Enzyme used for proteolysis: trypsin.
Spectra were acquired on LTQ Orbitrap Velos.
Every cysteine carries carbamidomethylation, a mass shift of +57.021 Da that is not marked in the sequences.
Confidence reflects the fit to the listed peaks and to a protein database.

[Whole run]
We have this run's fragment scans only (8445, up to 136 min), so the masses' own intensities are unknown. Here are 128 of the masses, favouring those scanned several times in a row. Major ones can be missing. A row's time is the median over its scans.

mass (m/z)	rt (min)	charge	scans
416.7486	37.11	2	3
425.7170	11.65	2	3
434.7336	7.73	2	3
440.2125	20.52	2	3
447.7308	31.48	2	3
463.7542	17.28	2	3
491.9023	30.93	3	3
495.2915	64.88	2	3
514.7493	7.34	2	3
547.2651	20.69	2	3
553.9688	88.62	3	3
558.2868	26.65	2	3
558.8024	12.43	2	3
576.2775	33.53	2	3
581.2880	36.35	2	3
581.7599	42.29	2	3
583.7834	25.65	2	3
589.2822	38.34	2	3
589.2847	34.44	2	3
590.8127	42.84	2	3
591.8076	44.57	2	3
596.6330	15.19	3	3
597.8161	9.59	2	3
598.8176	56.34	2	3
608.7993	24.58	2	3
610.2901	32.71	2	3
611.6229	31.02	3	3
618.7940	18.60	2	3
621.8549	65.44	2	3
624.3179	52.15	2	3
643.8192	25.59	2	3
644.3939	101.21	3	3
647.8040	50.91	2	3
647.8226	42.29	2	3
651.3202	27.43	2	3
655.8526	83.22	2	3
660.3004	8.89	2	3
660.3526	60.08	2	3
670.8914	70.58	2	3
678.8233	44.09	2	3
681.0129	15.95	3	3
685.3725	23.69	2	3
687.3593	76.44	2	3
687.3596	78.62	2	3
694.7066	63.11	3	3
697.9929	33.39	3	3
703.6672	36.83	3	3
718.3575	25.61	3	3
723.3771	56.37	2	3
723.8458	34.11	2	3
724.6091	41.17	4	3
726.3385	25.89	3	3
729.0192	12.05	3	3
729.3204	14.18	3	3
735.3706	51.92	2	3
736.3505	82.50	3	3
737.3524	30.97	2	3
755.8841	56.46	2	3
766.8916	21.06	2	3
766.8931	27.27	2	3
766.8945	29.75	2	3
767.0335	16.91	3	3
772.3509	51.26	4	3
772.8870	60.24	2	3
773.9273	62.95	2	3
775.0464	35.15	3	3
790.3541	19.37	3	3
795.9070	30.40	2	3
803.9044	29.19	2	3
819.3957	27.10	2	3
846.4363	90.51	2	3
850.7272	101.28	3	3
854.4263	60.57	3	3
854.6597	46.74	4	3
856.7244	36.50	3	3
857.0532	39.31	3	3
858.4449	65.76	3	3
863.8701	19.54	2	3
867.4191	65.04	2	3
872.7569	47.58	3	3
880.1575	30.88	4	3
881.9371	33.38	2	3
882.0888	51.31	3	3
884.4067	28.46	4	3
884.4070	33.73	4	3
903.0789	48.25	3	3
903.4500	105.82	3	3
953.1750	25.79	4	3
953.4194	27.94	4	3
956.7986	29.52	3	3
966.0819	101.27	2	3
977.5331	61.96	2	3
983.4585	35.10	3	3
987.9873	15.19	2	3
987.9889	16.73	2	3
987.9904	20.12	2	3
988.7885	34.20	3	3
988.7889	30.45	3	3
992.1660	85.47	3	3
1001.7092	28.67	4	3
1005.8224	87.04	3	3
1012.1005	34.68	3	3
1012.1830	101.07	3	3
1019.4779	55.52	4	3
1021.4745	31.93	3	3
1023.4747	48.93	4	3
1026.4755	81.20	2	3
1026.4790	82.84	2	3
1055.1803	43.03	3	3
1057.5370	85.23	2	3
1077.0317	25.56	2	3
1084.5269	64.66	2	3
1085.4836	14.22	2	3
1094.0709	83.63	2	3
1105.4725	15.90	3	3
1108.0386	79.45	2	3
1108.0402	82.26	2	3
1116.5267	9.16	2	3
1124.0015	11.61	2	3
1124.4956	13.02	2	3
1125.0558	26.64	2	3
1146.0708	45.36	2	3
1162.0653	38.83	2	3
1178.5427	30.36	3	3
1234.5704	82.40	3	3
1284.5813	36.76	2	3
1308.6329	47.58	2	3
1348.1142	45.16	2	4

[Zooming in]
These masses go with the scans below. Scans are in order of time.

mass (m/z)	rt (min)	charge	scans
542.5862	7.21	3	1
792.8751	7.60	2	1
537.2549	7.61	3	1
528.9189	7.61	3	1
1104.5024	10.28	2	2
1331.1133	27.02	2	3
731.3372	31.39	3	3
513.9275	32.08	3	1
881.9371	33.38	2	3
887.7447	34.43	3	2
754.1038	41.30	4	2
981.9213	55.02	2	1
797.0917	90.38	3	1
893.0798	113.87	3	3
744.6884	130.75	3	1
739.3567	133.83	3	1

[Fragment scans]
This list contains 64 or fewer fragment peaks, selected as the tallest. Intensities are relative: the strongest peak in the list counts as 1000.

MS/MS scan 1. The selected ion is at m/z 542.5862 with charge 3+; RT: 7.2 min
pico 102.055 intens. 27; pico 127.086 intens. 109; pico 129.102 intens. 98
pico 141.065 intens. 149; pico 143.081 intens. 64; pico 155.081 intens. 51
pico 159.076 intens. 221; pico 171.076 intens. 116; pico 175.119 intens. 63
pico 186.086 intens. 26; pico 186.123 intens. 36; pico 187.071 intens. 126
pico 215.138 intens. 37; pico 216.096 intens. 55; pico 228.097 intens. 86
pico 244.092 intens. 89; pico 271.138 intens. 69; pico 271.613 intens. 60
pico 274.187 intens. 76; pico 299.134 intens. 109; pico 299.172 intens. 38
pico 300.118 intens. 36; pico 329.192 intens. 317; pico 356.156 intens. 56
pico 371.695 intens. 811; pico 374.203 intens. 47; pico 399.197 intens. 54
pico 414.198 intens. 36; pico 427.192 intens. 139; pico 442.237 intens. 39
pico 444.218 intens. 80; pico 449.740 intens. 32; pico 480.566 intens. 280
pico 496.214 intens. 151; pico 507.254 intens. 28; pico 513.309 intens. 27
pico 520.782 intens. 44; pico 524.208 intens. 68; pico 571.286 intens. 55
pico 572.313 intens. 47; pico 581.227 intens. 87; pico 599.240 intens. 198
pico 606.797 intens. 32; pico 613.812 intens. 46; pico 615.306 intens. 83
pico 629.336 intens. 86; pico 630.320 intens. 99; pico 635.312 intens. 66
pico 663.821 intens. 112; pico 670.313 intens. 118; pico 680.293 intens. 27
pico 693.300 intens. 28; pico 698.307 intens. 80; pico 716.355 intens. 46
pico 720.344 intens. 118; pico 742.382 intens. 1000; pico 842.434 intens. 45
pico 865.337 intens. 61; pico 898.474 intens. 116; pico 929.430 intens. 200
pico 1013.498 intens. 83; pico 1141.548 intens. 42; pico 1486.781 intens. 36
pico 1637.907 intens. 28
Marked peaks: 102.055: E immonium | 127.086: internal GP-28 | 143.081: internal P[+15.9949]G-28 | 155.081: internal GP | 159.076: a2 | 171.076: internal P[+15.9949]G | 175.119: y1 | 186.086: internal GGA | 186.123: internal GK | 187.071: b2 | 228.097: internal P[+15.9949]GG | 244.092: internal GAD | 299.134: internal P[+15.9949]GGA | 299.172: internal P[+15.9949]GK | 300.118: b3 | 329.192: y3 | 356.156: internal P[+15.9949]GGAG | 371.695: y7^2 | 414.198: internal P[+15.9949]GKD | 427.192: y4-17 | 444.218: y4 | 449.740: y9^2 | 480.566: y16^3 | 507.254: y10^2 | 524.208: b7-18 | 571.286: y12^2 | 572.313: y5 | 606.797: y13^2 | 629.336: y6 | 635.312: y14^2 | 663.821: y15^2 | 720.344: y16^2 | 742.382: y7 | 898.474: y9 | 1013.498: y10 | 1141.548: y12
Peptide candidates:
- GEP[+15.9949]GGAGADGVP[+15.9949]GKDGPR (prob. 0.90)

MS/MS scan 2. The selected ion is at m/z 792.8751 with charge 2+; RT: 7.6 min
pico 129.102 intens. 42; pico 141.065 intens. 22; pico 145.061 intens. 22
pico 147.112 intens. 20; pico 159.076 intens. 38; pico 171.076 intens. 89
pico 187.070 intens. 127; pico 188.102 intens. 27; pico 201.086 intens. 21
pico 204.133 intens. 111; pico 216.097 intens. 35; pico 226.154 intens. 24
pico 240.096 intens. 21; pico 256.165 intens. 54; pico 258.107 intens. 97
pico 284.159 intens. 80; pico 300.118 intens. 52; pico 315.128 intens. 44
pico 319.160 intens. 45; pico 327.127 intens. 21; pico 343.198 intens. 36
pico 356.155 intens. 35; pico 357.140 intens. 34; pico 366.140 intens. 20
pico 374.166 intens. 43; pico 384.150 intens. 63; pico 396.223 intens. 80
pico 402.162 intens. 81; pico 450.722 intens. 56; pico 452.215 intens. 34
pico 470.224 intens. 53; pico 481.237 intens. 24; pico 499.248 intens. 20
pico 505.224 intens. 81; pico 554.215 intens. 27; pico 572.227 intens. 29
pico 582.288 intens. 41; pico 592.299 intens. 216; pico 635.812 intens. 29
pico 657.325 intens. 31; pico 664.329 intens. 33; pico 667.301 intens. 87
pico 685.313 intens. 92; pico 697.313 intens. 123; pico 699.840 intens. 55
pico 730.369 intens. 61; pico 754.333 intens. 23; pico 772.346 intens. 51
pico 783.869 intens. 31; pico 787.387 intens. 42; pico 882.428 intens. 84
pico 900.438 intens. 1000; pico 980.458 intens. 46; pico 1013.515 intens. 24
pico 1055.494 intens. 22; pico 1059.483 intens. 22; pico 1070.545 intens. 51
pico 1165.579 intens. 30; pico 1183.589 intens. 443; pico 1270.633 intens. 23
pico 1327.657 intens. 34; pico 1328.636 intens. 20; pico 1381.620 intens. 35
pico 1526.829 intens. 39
Marked peaks: 129.102: y1-18 | 145.061: internal GS | 147.112: y1 | 159.076: a2 | 171.076: internal P[+15.9949]G | 187.070: b2 | 201.086: internal EA | 204.133: y2 | 216.097: internal AGS | 226.154: internal PK | 240.096: b3-18 | 258.107: b3 | 284.159: internal P[+15.9949]GI | 315.128: b4 | 319.160: y3 | 374.166: a5 | 384.150: b5-18 | 396.223: internal P[+15.9949]GPK | 402.162: b5 | 450.722: y9^2 | 505.224: y5 | 554.215: b7-18 | 572.227: b7 | 582.288: internal P[+15.9949]GPKGE | 592.299: y12^2 | 635.812: y13^2 | 664.329: y14^2 | 667.301: b8-18 | 685.313: b8 | 699.840: y15^2 | 730.369: y7 | 783.869: parent-18^2 | 787.387: y8 | 882.428: y9-18 | 900.438: y9 | 1013.515: y10 | 1070.545: y11 | 1165.579: y12-18 | 1183.589: y12 | 1270.633: y13 | 1327.657: y14 | 1381.620: b15
Peptide candidates:
- GEAGSP[+15.9949]GIP[+15.9949]GPKGEDGK (prob. 0.90)

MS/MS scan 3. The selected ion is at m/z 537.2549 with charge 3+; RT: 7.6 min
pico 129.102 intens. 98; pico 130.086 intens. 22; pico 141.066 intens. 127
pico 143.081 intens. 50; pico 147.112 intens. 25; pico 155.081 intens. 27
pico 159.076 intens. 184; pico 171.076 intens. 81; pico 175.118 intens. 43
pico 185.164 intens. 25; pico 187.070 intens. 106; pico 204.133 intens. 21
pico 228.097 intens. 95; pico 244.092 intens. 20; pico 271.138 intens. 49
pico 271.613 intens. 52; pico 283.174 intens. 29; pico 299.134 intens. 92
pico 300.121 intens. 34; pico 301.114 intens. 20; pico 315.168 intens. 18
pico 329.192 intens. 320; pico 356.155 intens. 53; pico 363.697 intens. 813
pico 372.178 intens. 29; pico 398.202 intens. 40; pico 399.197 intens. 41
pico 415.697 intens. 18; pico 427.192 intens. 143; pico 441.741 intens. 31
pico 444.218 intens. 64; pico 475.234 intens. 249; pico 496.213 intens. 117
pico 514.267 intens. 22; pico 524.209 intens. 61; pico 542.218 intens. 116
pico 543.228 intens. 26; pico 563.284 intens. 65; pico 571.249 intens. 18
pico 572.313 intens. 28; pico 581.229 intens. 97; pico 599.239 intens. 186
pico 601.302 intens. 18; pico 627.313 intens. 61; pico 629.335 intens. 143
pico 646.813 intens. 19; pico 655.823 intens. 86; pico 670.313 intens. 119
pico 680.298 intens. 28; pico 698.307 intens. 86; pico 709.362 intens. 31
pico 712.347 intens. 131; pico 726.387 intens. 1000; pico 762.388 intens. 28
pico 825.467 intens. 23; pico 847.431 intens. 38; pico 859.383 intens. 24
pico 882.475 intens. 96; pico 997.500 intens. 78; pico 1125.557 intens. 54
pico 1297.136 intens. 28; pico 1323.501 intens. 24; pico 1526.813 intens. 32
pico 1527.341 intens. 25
Compared with scan 1, the neutral mass is about 15.99 Da lighter. Recurring here: that scan's b2, b3, y1, y3, y4, y5 and y6. Moved by the same mass, divided by the ion's charge: that scan's y7 to 726.387, y7^2 to 363.697, y9 to 882.475, y9^2 to 441.741, y10 to 997.500.
Marked peaks: 143.081: internal P[+15.9949]G-28 | 155.081: internal PG | 159.076: a2 | 171.076: internal P[+15.9949]G | 175.118: y1 | 187.070: b2 | 228.097: internal P[+15.9949]GG | 244.092: internal GAD | 283.174: internal PGK | 299.134: internal P[+15.9949]GGA | 300.121: b3 | 301.114: internal GADG | 315.168: y6^2 | 329.192: y3 | 356.155: internal P[+15.9949]GGAG | 363.697: y7^2 | 398.202: internal PGKD | 427.192: y4-17 | 441.741: y9^2 | 444.218: y4 | 475.234: y16^3 | 524.209: b7-18 | 542.218: b7 | 563.284: y12^2 | 572.313: y5 | 627.313: y14^2 | 629.335: y6 | 646.813: y15-18^2 | 655.823: y15^2 | 709.362: y7-17 | 712.347: y16^2 | 726.387: y7 | 882.475: y9 | 997.500: y10 | 1125.557: y12
Peptide candidates:
- GEP[+15.9949]GGAGADGVPGKDGPR (prob. 0.90)

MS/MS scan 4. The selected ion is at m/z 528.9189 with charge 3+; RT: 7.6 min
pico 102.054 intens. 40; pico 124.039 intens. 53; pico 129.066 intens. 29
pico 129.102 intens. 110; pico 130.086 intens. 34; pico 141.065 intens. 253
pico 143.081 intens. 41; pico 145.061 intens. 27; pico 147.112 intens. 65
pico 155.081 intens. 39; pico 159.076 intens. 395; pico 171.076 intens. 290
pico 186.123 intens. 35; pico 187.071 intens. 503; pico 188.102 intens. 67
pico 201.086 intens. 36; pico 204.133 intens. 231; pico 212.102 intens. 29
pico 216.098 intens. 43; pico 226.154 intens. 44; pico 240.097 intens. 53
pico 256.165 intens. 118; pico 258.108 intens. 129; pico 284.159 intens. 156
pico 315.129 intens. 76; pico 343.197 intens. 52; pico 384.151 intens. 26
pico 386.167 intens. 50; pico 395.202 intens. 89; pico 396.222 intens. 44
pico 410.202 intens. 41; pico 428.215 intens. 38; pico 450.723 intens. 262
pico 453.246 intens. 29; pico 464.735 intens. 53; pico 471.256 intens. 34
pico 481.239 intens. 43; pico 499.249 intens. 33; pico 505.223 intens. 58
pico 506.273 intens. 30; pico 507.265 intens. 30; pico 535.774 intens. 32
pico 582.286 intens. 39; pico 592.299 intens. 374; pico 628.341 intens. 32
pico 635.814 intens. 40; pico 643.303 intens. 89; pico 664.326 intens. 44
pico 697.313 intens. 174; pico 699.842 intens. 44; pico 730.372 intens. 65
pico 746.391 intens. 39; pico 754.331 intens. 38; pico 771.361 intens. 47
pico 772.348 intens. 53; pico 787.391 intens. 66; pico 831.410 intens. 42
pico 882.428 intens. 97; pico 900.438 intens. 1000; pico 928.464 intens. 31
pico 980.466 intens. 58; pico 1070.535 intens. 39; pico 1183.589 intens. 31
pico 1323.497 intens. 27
The same neutral mass as scan 2, at another charge and at about the same time. Shared peaks include that scan's y9, y9^2, y11, y12, y12^2, y13^2, y14^2 and y15^2.
Marked peaks: 102.054: E immonium | 129.066: internal AG | 129.102: y1-18 | 130.086: y1-17 | 143.081: internal P[+15.9949]G-28 | 145.061: internal GS | 147.112: y1 | 155.081: internal GP | 159.076: a2 | 171.076: internal P[+15.9949]G | 186.123: y2-18 | 187.071: b2 | 201.086: internal EA | 204.133: y2 | 216.098: internal AGS | 226.154: internal PK | 240.097: b3-18 | 258.108: b3 | 284.159: internal P[+15.9949]GI | 315.129: b4 | 384.151: b5-18 | 396.222: internal P[+15.9949]GPK | 450.723: y9^2 | 453.246: internal P[+15.9949]GPKG | 505.223: y5 | 507.265: y10^2 | 535.774: y11^2 | 582.286: internal P[+15.9949]GPKGE | 592.299: y12^2 | 635.814: y13^2 | 664.326: y14^2 | 699.842: y15^2 | 730.372: y7 | 787.391: y8 | 882.428: y9-18 | 900.438: y9 | 1070.535: y11 | 1183.589: y12
Peptide candidates:
- GEAGSP[+15.9949]GIP[+15.9949]GPKGEDGK (prob. 0.90)

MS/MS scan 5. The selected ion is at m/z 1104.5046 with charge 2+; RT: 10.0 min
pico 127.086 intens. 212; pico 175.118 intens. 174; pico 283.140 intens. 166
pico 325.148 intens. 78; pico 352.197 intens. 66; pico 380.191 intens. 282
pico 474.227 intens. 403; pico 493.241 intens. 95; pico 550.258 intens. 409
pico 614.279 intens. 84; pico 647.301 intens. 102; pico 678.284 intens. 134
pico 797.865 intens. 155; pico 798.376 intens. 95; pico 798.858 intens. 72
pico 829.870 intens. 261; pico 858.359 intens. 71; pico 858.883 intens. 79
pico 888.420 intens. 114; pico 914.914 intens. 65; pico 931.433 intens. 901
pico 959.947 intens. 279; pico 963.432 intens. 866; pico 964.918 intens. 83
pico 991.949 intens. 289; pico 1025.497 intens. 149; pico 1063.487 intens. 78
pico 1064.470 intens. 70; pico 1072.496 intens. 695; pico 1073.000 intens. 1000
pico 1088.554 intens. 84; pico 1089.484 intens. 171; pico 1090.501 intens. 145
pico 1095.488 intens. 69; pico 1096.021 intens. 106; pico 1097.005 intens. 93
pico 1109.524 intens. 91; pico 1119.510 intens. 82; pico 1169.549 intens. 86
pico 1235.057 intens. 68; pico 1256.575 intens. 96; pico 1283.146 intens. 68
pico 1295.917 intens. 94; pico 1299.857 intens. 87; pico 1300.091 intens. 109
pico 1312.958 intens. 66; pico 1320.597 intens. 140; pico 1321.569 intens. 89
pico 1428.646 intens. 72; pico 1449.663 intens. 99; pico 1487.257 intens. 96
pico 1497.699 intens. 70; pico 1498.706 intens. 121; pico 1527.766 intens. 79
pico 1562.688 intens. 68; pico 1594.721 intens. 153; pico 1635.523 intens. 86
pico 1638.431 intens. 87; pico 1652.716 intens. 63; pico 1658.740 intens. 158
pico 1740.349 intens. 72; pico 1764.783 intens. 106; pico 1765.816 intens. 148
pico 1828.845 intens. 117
Marked peaks: 127.086: a2 | 175.118: y1 | 283.140: b4 | 325.148: internal GPP[+15.9949]G | 352.197: a5 | 380.191: b5 | 474.227: y4 | 493.241: b6 | 550.258: b7 | 678.284: y6 | 829.870: y17^2 | 888.420: b11 | 914.914: y19^2 | 931.433: y20-64^2 | 959.947: y21-64^2 | 963.432: y20^2 | 991.949: y21^2 | 1025.497: y10-64 | 1072.496: parent-64^2 | 1073.000: parent-64^2 13C | 1089.484: y10 | 1095.488: parent-18^2 | 1119.510: b14 | 1169.549: y12-64 | 1320.597: y13 | 1497.699: y16-64 | 1498.706: y16-64 13C | 1658.740: y17 | 1828.845: y19
Peptide candidates:
- GPAGPP[+15.9949]GPP[+15.9949]GASGSP[+15.9949]GLQGM[+15.9949]P[+15.9949]GER (prob. 0.35)

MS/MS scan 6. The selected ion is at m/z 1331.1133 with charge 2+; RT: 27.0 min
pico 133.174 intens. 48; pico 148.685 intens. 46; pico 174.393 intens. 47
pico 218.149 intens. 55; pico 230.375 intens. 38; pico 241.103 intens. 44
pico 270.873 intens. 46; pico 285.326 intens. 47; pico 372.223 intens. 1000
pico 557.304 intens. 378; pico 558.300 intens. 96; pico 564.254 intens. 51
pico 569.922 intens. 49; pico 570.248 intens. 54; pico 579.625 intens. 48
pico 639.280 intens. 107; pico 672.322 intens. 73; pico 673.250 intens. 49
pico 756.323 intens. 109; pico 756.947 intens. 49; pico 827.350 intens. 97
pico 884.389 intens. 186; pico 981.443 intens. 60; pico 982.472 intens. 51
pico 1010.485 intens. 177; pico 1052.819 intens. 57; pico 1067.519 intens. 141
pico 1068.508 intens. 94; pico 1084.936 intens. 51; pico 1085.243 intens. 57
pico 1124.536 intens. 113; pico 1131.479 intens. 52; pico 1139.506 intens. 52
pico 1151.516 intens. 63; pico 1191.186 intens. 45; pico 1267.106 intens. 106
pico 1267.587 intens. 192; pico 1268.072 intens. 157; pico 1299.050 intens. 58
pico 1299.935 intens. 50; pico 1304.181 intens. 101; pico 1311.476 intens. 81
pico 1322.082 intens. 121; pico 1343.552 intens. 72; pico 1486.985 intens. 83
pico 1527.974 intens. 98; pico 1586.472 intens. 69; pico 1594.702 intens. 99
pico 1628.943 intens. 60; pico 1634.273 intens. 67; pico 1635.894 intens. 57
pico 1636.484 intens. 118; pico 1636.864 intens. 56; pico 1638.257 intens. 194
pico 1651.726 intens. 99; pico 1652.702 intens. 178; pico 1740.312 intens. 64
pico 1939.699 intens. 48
Marked peaks: 218.149: y2 | 372.223: y4 | 557.304: y6 | 672.322: y7 | 756.323: b8 | 827.350: b9 | 884.389: b10 | 981.443: b11 | 1010.485: y11 | 1067.519: y12 | 1124.536: y25^2 | 1151.516: b13 | 1267.106: y28^2 | 1267.587: y14-18 | 1594.702: b18 | 1651.726: b19
Peptide candidates:
- GAP[+15.9949]GDRGEAGPP[+15.9949]GPAGFAGPP[+15.9949]GADGQPGAK (prob. 0.35)

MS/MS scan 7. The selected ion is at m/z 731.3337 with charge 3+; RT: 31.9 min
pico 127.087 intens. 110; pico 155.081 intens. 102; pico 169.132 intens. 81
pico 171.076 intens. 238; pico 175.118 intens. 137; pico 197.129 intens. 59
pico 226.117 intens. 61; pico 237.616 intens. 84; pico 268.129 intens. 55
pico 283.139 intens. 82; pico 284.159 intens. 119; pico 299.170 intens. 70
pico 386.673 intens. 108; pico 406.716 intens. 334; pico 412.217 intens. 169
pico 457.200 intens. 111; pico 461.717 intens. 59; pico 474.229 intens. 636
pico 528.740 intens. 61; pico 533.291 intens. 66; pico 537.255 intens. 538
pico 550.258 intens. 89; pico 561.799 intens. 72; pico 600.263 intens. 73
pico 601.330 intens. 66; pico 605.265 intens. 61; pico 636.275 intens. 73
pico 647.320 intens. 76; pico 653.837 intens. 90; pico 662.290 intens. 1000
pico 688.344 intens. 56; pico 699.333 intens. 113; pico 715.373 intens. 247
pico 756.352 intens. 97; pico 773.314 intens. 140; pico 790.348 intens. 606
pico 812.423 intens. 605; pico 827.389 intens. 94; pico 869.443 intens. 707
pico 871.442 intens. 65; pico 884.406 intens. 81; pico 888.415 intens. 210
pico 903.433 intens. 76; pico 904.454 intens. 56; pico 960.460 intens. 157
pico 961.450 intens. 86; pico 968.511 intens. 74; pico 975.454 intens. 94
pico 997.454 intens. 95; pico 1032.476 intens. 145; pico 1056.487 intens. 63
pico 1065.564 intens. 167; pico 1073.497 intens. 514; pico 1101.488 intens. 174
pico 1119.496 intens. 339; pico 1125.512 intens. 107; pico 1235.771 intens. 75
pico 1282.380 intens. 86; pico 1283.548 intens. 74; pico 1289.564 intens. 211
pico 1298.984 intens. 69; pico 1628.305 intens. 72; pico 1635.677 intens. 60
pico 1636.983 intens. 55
Marked peaks: 127.087: a2 | 155.081: b2 | 171.076: internal P[+15.9949]G | 175.118: y1 | 226.117: b3 | 237.616: y4^2 | 268.129: internal GPP[+15.9949] | 283.139: b4 | 284.159: internal P[+15.9949]GL | 299.170: internal GLQ | 386.673: y7-18^2 | 412.217: internal P[+15.9949]GLQ | 457.200: y4-17 | 474.229: y4 | 528.740: y10-17^2 | 537.255: y10^2 | 550.258: b7 | 605.265: y5 | 647.320: b8 | 662.290: y6 | 773.314: y7-17 | 790.348: y7 | 888.415: b11 | 903.433: y8 | 960.460: y9 | 975.454: b12 | 1032.476: b13 | 1056.487: y10-17 | 1073.497: y10 | 1101.488: b14-18 | 1119.496: b14 | 1289.564: b16
Peptide candidates:
- GPAGPP[+15.9949]GPP[+15.9949]GASGSP[+15.9949]GLQGMP[+15.9949]GER (prob. 0.65)

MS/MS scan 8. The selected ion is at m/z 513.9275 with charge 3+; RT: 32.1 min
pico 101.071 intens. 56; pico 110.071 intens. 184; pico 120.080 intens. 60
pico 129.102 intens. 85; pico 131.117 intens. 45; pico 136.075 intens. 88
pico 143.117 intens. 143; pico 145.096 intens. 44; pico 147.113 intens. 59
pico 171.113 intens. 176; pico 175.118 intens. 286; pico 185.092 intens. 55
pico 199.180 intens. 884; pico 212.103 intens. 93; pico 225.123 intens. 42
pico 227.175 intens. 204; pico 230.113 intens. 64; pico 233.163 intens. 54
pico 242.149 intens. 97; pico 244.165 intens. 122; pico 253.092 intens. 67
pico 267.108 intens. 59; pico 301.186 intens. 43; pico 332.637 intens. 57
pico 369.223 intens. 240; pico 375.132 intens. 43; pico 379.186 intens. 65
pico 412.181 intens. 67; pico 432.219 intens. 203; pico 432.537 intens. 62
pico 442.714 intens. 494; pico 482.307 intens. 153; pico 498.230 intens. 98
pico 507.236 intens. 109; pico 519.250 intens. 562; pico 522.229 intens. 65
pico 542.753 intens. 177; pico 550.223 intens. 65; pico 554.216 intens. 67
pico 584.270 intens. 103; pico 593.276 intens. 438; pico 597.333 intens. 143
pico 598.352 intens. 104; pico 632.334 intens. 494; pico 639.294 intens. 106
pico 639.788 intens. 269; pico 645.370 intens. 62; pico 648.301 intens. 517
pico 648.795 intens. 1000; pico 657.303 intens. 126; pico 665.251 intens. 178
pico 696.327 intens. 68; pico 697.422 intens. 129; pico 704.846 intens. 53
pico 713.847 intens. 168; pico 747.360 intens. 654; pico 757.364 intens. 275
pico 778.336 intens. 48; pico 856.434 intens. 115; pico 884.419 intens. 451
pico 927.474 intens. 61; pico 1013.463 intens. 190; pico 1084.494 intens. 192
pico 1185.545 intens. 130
Marked peaks: 101.071: Q immonium | 110.071: H immonium | 175.118: y1 | 199.180: a2 | 212.103: internal QT-18 | 227.175: b2 | 230.113: internal QT | 242.149: internal LQ | 253.092: internal HN[+0.9840] | 267.108: internal EH | 432.219: y4 | 442.714: y8^2 | 498.230: y9-18^2 | 507.236: y9^2 | 519.250: y5 | 542.753: y10^2 | 584.270: y11-18^2 | 593.276: y11^2 | 632.334: y6 | 648.301: y12-18^2 | 648.795: y12-17^2 | 657.303: y12^2 | 704.846: y13-18^2 | 713.847: y13^2 | 747.360: y7 | 884.419: y8 | 1013.463: y9 | 1084.494: y10 | 1185.545: y11
Peptide candidates:
- LLQTAEHN[+0.9840]ISGAER (prob. 0.99)

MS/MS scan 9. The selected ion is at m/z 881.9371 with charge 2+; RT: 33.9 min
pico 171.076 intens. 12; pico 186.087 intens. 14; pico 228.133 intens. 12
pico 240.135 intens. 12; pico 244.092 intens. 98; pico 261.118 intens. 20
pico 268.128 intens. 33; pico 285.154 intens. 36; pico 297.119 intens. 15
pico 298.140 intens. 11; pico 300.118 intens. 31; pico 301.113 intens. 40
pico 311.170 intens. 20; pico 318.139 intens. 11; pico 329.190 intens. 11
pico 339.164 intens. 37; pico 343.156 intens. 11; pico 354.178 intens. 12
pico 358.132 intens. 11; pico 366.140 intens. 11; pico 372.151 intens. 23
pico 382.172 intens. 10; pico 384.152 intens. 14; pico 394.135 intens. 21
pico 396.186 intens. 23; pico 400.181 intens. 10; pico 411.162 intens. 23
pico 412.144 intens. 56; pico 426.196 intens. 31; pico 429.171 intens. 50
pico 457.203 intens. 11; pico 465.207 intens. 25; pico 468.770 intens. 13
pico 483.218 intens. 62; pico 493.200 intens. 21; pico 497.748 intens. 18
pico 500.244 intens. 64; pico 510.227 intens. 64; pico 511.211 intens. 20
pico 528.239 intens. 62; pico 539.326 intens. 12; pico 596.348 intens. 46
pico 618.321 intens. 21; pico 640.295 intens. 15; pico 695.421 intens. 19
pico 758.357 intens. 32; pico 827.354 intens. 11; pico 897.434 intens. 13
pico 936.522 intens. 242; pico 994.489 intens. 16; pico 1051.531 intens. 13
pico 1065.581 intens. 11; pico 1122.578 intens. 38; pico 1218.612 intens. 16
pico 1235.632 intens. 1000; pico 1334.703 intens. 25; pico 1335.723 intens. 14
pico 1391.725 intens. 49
Marked peaks: 171.076: internal P[+15.9949]G | 186.087: internal QG | 228.133: internal GAV | 244.092: b3 | 285.154: internal QGV | 300.118: internal P[+15.9949]GE | 301.113: internal GDQ | 329.190: y3 | 358.132: internal GDQG | 372.151: b4 | 400.181: internal DQGV | 411.162: b5-18 | 412.144: b5-17 | 429.171: b5 | 468.770: y10^2 | 500.244: a6 | 510.227: b6-18 | 511.211: b6-17 | 528.239: b6 | 539.326: y5 | 596.348: y6 | 618.321: y13^2 | 695.421: y7 | 827.354: b9 | 936.522: y10 | 1122.578: y12 | 1218.612: y13-17 | 1235.632: y13 | 1334.703: y14 | 1391.725: y15
Peptide candidates:
- AGDQGVP[+15.9949]GEP[+15.9949]GAVGPLGPR (prob. 0.75)

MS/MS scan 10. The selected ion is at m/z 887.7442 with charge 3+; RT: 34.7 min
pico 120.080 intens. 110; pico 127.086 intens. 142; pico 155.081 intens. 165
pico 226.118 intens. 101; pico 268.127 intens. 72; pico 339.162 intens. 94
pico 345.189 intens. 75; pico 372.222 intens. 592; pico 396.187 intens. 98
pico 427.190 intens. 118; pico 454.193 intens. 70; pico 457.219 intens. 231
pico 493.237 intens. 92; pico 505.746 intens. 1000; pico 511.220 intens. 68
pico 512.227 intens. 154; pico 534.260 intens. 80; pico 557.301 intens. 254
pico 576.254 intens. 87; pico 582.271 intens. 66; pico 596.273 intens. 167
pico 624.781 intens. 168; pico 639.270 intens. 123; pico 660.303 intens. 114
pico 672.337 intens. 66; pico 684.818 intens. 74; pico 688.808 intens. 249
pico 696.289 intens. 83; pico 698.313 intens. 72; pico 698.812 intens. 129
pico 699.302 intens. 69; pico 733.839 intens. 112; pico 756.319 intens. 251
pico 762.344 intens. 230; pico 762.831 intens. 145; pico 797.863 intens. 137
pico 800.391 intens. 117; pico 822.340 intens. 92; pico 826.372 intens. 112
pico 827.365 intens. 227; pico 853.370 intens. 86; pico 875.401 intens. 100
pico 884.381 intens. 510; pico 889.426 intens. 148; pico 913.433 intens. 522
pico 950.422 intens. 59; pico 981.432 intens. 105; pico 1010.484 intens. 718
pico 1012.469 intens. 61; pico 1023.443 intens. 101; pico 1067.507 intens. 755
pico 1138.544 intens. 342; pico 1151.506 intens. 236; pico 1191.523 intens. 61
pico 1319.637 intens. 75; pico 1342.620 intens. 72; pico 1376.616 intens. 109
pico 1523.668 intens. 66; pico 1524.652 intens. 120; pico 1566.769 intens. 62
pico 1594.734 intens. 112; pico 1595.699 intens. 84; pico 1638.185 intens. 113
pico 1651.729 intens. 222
Marked peaks: 120.080: F immonium | 127.086: internal GP-28 | 155.081: internal GP | 226.118: internal QP | 268.127: internal GPP[+15.9949] | 339.162: internal AGPP[+15.9949] | 372.222: y4 | 396.187: internal P[+15.9949]GPAG | 454.193: internal PP[+15.9949]GAD | 457.219: y10^2 | 493.237: internal PP[+15.9949]GPAG | 505.746: y11^2 | 534.260: y12^2 | 557.301: y6 | 576.254: b13^2 | 624.781: b14^2 | 660.303: b15^2 | 688.808: b16^2 | 756.319: b8 | 762.344: b17^2 | 797.863: b18^2 | 800.391: y9 | 826.372: b19^2 | 827.365: b9 | 884.381: b10 | 889.426: y20^2 | 913.433: y10 | 981.432: b11 | 1010.484: y11 | 1067.507: y12 | 1138.544: y13 | 1151.506: b13 | 1342.620: y15 | 1376.616: b16 | 1523.668: b17 | 1594.734: b18 | 1651.729: b19
Peptide candidates:
- GAP[+15.9949]GDRGEAGPP[+15.9949]GPAGFAGPP[+15.9949]GADGQPGAK (prob. 0.55)

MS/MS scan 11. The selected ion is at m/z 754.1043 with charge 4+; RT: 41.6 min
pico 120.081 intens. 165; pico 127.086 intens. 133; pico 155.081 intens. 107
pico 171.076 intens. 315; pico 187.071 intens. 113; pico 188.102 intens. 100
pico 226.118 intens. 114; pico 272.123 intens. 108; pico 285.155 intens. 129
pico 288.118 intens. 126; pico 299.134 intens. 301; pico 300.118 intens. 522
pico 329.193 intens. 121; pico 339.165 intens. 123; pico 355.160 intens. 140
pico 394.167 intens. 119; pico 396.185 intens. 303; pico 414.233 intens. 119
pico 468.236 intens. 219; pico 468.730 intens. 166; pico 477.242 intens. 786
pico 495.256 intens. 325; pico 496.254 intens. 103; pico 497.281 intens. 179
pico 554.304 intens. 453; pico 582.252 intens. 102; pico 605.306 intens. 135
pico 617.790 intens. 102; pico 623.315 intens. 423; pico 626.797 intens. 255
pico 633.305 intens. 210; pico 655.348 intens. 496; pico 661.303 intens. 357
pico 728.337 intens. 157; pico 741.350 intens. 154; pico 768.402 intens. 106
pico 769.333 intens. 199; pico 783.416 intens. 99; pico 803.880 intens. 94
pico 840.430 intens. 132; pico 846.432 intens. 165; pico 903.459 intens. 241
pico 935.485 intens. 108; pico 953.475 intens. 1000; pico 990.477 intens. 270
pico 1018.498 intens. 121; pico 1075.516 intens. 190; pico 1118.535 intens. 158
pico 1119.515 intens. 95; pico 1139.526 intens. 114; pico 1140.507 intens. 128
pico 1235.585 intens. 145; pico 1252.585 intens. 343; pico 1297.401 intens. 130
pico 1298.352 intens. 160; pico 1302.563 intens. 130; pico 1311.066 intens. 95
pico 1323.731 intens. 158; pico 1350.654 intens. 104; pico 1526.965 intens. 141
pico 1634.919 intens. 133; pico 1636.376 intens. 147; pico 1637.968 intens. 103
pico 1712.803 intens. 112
Marked peaks: 120.081: F immonium | 127.086: a2 | 155.081: b2 | 171.076: internal P[+15.9949]G | 187.071: internal GE | 226.118: internal PQ | 285.155: internal GAVG | 299.134: internal P[+15.9949]GQ | 300.118: internal GEP[+15.9949] | 329.193: y3 | 339.165: internal PP[+15.9949]GA | 355.160: internal PAGE | 396.185: b5 | 468.236: y10-18^2 | 468.730: y10-17^2 | 477.242: y10^2 | 495.256: b6 | 497.281: y5 | 554.304: y6 | 605.306: b8-18 | 617.790: y13-18^2 | 623.315: b8 | 626.797: y13^2 | 655.348: y7 | 783.416: y8 | 803.880: y17^2 | 840.430: y9 | 953.475: y10 | 1018.498: b12 | 1075.516: b13 | 1139.526: y12 | 1252.585: y13 | 1350.654: b15
Peptide candidates:
- GPP[+15.9949]GAVGAP[+15.9949]GPQGFQGPAGEP[+15.9949]GEP[+15.9949]GQTGPAGPR (prob. 0.65)

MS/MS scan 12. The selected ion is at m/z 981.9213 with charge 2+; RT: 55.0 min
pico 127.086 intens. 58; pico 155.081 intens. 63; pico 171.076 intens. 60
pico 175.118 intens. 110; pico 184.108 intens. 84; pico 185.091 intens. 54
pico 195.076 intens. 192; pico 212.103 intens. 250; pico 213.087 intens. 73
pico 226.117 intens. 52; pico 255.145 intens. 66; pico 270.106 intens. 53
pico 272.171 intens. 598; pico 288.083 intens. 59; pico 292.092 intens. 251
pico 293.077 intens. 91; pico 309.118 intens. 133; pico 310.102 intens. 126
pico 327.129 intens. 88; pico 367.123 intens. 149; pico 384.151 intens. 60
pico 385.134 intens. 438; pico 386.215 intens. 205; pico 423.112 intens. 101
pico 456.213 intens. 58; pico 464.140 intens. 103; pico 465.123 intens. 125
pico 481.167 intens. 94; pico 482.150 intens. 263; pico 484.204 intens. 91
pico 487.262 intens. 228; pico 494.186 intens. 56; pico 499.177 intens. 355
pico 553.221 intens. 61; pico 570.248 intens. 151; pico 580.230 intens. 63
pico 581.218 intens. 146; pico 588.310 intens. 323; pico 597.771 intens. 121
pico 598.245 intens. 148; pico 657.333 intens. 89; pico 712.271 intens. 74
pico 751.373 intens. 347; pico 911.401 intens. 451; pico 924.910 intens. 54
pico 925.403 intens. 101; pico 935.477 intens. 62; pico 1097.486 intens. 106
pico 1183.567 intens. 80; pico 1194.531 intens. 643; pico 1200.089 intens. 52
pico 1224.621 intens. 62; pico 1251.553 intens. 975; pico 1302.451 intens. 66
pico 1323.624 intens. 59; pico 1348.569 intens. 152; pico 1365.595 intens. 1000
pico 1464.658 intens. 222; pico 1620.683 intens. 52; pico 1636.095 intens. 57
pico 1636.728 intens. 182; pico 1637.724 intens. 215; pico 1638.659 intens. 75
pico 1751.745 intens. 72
Marked peaks: 127.086: internal GP-28 | 155.081: internal GP | 175.118: y1 | 184.108: a2 | 185.091: internal PD-28 | 195.076: b2-17 | 212.103: b2 | 213.087: internal PD | 255.145: y2-17 | 270.106: internal PDG | 272.171: y2 | 288.083: internal DGD | 309.118: b3-18 | 310.102: b3-17 | 327.129: b3 | 367.123: b4-17 | 384.151: b4 | 385.134: internal PDGD | 386.215: y3 | 481.167: b5-18 | 482.150: b5-17 | 484.204: internal PDGDV | 487.262: y4 | 499.177: b5 | 570.248: a6 | 580.230: b6-18 | 581.218: b6-17 | 588.310: y5 | 597.771: y9^2 | 598.245: b6 | 751.373: y6 | 911.401: y7 | 924.910: y16^2 | 1097.486: y8 | 1194.531: y9 | 1251.553: y10 | 1348.569: y11-17 | 1365.595: y11 | 1464.658: y12 | 1636.728: y14 | 1637.724: y14 13C | 1751.745: y15
Peptide candidates:
- NPDGDVNGPWCYTTNPR (prob. 0.99)

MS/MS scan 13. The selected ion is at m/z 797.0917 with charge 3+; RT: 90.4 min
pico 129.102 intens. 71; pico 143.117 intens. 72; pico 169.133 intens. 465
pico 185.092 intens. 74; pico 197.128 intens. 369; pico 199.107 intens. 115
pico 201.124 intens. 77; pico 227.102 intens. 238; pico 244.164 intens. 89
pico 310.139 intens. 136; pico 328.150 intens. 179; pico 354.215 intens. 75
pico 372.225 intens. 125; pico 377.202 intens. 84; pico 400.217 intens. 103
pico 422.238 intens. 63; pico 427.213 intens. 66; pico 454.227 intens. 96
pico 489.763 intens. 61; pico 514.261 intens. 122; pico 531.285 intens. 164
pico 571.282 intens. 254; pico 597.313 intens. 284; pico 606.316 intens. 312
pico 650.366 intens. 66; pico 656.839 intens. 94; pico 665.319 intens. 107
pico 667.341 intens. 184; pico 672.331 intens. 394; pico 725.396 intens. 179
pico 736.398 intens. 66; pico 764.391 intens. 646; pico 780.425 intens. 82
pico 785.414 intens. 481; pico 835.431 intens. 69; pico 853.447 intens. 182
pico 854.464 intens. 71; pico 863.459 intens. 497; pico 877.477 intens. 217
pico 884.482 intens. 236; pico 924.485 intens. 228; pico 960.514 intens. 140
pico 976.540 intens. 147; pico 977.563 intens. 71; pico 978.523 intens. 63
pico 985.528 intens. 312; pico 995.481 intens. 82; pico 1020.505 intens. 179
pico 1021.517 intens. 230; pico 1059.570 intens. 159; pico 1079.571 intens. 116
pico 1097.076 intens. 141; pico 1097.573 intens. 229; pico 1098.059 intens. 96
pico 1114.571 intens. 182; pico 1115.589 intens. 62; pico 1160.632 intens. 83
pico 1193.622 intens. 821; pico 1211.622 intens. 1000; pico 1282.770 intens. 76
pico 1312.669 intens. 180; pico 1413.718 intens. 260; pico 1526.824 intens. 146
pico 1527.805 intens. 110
Marked peaks: 129.102: y1-18 | 169.133: a2 | 197.128: b2 | 199.107: internal TP | 201.124: internal TV | 227.102: internal PE | 310.139: internal TPE-18 | 328.150: internal TPE | 377.202: y3 | 422.238: internal PPGGL | 454.227: internal PGGLE | 514.261: y4 | 571.282: y5 | 597.313: y11-18^2 | 606.316: y11^2 | 656.839: y12^2 | 672.331: y6 | 736.398: a8 | 764.391: b8 | 785.414: y7 | 863.459: b9 | 884.482: y8 | 976.540: b10 | 985.528: y9 | 1097.076: y21^2 | 1097.573: y21^2 13C | 1114.571: y10 | 1160.632: b12-18 | 1193.622: y11-18 | 1211.622: y11 | 1312.669: y12 | 1413.718: y13
Peptide candidates:
- VPPGGLENVLTTPETVLTGHTEK (prob. 0.99)

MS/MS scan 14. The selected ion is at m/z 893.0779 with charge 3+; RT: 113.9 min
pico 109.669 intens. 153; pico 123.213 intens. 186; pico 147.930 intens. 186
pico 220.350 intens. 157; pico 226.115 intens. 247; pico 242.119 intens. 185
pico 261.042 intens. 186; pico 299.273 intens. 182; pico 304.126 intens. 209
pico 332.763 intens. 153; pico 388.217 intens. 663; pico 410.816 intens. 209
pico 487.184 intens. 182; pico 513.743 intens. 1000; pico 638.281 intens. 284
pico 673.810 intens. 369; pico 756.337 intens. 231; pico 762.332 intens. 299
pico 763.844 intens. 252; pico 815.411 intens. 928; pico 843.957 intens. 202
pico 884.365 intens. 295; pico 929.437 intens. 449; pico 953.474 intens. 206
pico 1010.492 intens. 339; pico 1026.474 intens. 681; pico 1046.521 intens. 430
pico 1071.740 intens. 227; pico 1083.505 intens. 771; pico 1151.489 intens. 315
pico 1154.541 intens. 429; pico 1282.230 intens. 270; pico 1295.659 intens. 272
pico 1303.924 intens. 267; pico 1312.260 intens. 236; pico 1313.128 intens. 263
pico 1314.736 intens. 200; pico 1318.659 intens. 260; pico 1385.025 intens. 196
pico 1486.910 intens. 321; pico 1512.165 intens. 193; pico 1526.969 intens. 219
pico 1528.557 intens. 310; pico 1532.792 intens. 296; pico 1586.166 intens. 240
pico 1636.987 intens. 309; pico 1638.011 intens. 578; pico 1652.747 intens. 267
Marked peaks: 388.217: y4 | 513.743: y11^2 | 756.337: b8 | 929.437: y10 | 1026.474: y11 | 1083.505: y12 | 1151.489: b13 | 1154.541: y13
Peptide candidates:
- GAP[+15.9949]GDRGEAGPP[+15.9949]GPAGFAGPP[+15.9949]GADGQP[+15.9949]GAK (prob. 0.35)

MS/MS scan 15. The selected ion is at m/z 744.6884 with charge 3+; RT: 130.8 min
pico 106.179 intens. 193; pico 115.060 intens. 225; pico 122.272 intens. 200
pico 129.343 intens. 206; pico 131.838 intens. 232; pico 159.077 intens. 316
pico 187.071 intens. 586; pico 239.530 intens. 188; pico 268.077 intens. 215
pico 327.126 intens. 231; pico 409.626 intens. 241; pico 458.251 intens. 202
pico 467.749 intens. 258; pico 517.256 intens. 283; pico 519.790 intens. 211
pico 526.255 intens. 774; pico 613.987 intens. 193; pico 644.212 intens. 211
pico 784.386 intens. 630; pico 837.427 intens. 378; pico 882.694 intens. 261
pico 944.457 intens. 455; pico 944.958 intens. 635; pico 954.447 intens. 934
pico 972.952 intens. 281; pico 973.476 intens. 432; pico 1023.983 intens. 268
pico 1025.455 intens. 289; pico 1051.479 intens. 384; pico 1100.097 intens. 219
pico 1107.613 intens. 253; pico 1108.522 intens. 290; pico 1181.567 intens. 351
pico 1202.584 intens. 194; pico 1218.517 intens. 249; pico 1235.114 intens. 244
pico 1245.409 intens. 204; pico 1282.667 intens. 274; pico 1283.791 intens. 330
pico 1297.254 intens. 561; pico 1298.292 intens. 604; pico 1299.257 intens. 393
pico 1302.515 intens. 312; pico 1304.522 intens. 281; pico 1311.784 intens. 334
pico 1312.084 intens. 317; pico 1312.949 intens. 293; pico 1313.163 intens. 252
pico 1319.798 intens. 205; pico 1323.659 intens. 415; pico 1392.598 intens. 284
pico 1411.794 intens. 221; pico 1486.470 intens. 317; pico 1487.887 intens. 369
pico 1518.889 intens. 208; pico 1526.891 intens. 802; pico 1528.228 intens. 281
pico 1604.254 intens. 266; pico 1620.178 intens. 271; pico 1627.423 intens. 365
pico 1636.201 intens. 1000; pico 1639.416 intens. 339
Marked peaks: 159.077: a2 | 187.071: b2 | 327.126: b4-18 | 517.256: y5 | 526.255: y11^2 | 784.386: y8 | 944.457: y20^2 | 944.958: y20^2 13C | 954.447: y10 | 1025.455: b11 | 1108.522: y12 | 1181.567: b13
Peptide candidates:
- GETGPAGRP[+15.9949]GEVGPP[+15.9949]GPP[+15.9949]GP[+15.9949]AGEK (prob. 0.30)

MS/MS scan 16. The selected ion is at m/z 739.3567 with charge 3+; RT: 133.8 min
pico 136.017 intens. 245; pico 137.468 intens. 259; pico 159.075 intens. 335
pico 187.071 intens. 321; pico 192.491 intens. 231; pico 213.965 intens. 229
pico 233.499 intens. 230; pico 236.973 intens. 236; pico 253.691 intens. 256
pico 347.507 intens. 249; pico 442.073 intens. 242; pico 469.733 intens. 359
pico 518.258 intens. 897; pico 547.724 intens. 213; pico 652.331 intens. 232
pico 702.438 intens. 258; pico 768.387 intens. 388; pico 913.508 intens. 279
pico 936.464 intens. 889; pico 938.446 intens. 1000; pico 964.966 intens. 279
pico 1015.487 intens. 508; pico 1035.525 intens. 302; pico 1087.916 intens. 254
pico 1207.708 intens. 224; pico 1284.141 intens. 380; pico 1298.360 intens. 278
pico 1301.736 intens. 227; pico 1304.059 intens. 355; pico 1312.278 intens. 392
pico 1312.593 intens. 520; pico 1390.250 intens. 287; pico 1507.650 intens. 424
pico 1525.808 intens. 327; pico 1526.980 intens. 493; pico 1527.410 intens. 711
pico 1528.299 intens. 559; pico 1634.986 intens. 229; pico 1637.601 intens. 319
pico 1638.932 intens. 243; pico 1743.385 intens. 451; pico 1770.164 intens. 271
Marked peaks: 159.075: a2 | 187.071: b2 | 469.733: y10^2 | 518.258: y11^2 | 768.387: y8 | 936.464: y20^2 | 938.446: y10 | 964.966: y21^2 | 1015.487: y22^2 | 1035.525: y11
Peptide candidates:
- GETGPAGRP[+15.9949]GEVGPP[+15.9949]GPP[+15.9949]GPAGEK (prob. 0.30)

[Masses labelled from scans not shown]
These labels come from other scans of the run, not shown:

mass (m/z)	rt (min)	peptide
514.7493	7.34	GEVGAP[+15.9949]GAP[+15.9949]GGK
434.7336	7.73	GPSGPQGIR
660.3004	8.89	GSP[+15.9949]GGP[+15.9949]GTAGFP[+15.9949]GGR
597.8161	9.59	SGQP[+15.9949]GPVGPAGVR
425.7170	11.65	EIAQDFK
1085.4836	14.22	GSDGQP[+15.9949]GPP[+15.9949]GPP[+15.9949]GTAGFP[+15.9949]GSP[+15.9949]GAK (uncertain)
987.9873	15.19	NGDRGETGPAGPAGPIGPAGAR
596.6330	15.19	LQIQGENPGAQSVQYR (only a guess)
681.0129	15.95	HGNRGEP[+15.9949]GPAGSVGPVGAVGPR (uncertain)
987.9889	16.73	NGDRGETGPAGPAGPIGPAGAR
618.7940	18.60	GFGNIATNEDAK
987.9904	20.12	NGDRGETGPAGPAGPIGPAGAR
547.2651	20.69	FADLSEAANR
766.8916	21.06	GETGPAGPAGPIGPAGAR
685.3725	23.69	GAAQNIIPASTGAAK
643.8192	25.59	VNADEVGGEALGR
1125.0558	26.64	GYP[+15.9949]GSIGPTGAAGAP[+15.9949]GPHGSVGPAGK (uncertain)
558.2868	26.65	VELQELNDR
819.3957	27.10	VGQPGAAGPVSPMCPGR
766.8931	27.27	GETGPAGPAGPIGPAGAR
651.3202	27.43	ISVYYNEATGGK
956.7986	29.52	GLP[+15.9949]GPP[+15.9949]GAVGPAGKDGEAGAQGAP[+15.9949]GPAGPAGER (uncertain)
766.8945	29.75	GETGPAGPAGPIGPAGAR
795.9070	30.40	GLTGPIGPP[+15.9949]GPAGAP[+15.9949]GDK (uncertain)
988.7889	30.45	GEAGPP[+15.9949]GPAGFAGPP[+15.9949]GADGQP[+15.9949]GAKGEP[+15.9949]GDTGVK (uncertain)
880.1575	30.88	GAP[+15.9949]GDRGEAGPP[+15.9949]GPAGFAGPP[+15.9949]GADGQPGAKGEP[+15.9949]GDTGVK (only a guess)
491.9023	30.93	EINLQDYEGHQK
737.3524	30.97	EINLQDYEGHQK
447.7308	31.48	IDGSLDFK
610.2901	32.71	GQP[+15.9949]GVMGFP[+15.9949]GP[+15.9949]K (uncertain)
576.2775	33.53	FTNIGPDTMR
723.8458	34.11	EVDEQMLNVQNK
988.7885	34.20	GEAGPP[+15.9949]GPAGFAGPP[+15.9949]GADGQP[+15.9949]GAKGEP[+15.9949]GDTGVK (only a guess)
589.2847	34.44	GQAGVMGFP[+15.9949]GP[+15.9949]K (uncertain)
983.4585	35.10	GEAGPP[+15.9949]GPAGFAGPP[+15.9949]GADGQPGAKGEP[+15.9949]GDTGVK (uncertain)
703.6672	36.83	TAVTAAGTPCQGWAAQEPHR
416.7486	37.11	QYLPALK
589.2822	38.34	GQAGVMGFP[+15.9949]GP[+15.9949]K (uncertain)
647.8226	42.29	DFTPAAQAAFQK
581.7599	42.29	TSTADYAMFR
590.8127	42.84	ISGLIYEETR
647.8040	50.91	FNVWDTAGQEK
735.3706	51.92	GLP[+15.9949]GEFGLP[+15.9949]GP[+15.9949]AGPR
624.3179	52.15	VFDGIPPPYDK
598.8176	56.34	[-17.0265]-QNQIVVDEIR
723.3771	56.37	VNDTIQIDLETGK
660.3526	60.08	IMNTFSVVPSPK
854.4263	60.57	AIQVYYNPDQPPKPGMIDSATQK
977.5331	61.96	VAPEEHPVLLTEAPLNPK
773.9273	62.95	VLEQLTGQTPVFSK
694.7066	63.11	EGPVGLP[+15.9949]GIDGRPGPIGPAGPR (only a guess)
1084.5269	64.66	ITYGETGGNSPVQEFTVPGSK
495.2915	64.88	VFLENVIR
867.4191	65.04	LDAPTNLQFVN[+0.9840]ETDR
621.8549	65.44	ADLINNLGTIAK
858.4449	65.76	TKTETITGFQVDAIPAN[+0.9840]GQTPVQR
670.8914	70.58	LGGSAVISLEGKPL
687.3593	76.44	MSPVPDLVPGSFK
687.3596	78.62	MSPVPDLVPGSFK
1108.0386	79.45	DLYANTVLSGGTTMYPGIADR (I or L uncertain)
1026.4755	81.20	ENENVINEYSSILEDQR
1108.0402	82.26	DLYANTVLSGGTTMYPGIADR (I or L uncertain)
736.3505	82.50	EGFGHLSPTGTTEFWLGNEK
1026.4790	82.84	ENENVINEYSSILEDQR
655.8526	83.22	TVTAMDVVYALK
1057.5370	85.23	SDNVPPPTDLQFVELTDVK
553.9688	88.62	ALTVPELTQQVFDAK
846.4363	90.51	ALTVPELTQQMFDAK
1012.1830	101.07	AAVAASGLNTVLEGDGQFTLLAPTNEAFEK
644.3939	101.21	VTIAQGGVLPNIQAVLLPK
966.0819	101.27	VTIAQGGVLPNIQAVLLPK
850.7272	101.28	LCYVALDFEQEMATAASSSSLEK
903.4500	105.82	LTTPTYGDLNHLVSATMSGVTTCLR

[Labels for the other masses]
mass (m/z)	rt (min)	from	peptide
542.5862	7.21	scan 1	GEP[+15.9949]GGAGADGVP[+15.9949]GKDGPR
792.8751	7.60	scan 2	GEAGSP[+15.9949]GIP[+15.9949]GPKGEDGK
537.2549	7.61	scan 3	GEP[+15.9949]GGAGADGVPGKDGPR
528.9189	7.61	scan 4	GEAGSP[+15.9949]GIP[+15.9949]GPKGEDGK
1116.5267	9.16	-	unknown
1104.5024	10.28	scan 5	GPAGPP[+15.9949]GPP[+15.9949]GASGSP[+15.9949]GLQGM[+15.9949]P[+15.9949]GER (only a guess)
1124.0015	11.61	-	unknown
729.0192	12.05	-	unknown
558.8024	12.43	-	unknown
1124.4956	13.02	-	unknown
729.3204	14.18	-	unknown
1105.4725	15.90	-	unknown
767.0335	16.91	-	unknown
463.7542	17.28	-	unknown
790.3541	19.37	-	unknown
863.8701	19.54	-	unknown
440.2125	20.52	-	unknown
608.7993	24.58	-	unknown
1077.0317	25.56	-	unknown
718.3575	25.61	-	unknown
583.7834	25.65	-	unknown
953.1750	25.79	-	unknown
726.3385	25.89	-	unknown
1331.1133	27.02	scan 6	GAP[+15.9949]GDRGEAGPP[+15.9949]GPAGFAGPP[+15.9949]GADGQPGAK (only a guess)
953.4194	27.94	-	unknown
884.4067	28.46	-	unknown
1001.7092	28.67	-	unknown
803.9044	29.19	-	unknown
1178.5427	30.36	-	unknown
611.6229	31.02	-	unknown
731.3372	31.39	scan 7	GPAGPP[+15.9949]GPP[+15.9949]GASGSP[+15.9949]GLQGMP[+15.9949]GER (uncertain)
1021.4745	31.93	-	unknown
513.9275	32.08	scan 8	LLQTAEHN[+0.9840]ISGAER
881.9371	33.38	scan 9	AGDQGVP[+15.9949]GEP[+15.9949]GAVGPLGPR (uncertain)
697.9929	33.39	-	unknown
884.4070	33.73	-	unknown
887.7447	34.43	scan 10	GAP[+15.9949]GDRGEAGPP[+15.9949]GPAGFAGPP[+15.9949]GADGQPGAK (uncertain)
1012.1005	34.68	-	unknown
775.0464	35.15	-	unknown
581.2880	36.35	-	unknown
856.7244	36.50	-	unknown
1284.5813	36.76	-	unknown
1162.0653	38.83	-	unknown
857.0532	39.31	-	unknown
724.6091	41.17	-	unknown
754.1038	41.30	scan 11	GPP[+15.9949]GAVGAP[+15.9949]GPQGFQGPAGEP[+15.9949]GEP[+15.9949]GQTGPAGPR (uncertain)
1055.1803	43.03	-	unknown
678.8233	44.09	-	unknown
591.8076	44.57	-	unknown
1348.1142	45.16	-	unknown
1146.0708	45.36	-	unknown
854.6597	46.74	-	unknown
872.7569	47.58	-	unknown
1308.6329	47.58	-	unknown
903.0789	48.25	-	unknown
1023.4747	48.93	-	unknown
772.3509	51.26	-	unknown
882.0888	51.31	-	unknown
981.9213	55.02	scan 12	NPDGDVNGPWCYTTNPR
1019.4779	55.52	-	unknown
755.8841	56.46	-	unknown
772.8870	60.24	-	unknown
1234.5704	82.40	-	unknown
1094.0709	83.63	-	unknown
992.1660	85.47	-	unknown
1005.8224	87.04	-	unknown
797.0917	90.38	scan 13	VPPGGLENVLTTPETVLTGHTEK
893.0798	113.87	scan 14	GAP[+15.9949]GDRGEAGPP[+15.9949]GPAGFAGPP[+15.9949]GADGQP[+15.9949]GAK (only a guess)
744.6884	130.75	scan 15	GETGPAGRP[+15.9949]GEVGPP[+15.9949]GPP[+15.9949]GP[+15.9949]AGEK (only a guess)
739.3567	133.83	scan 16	GETGPAGRP[+15.9949]GEVGPP[+15.9949]GPP[+15.9949]GPAGEK (only a guess)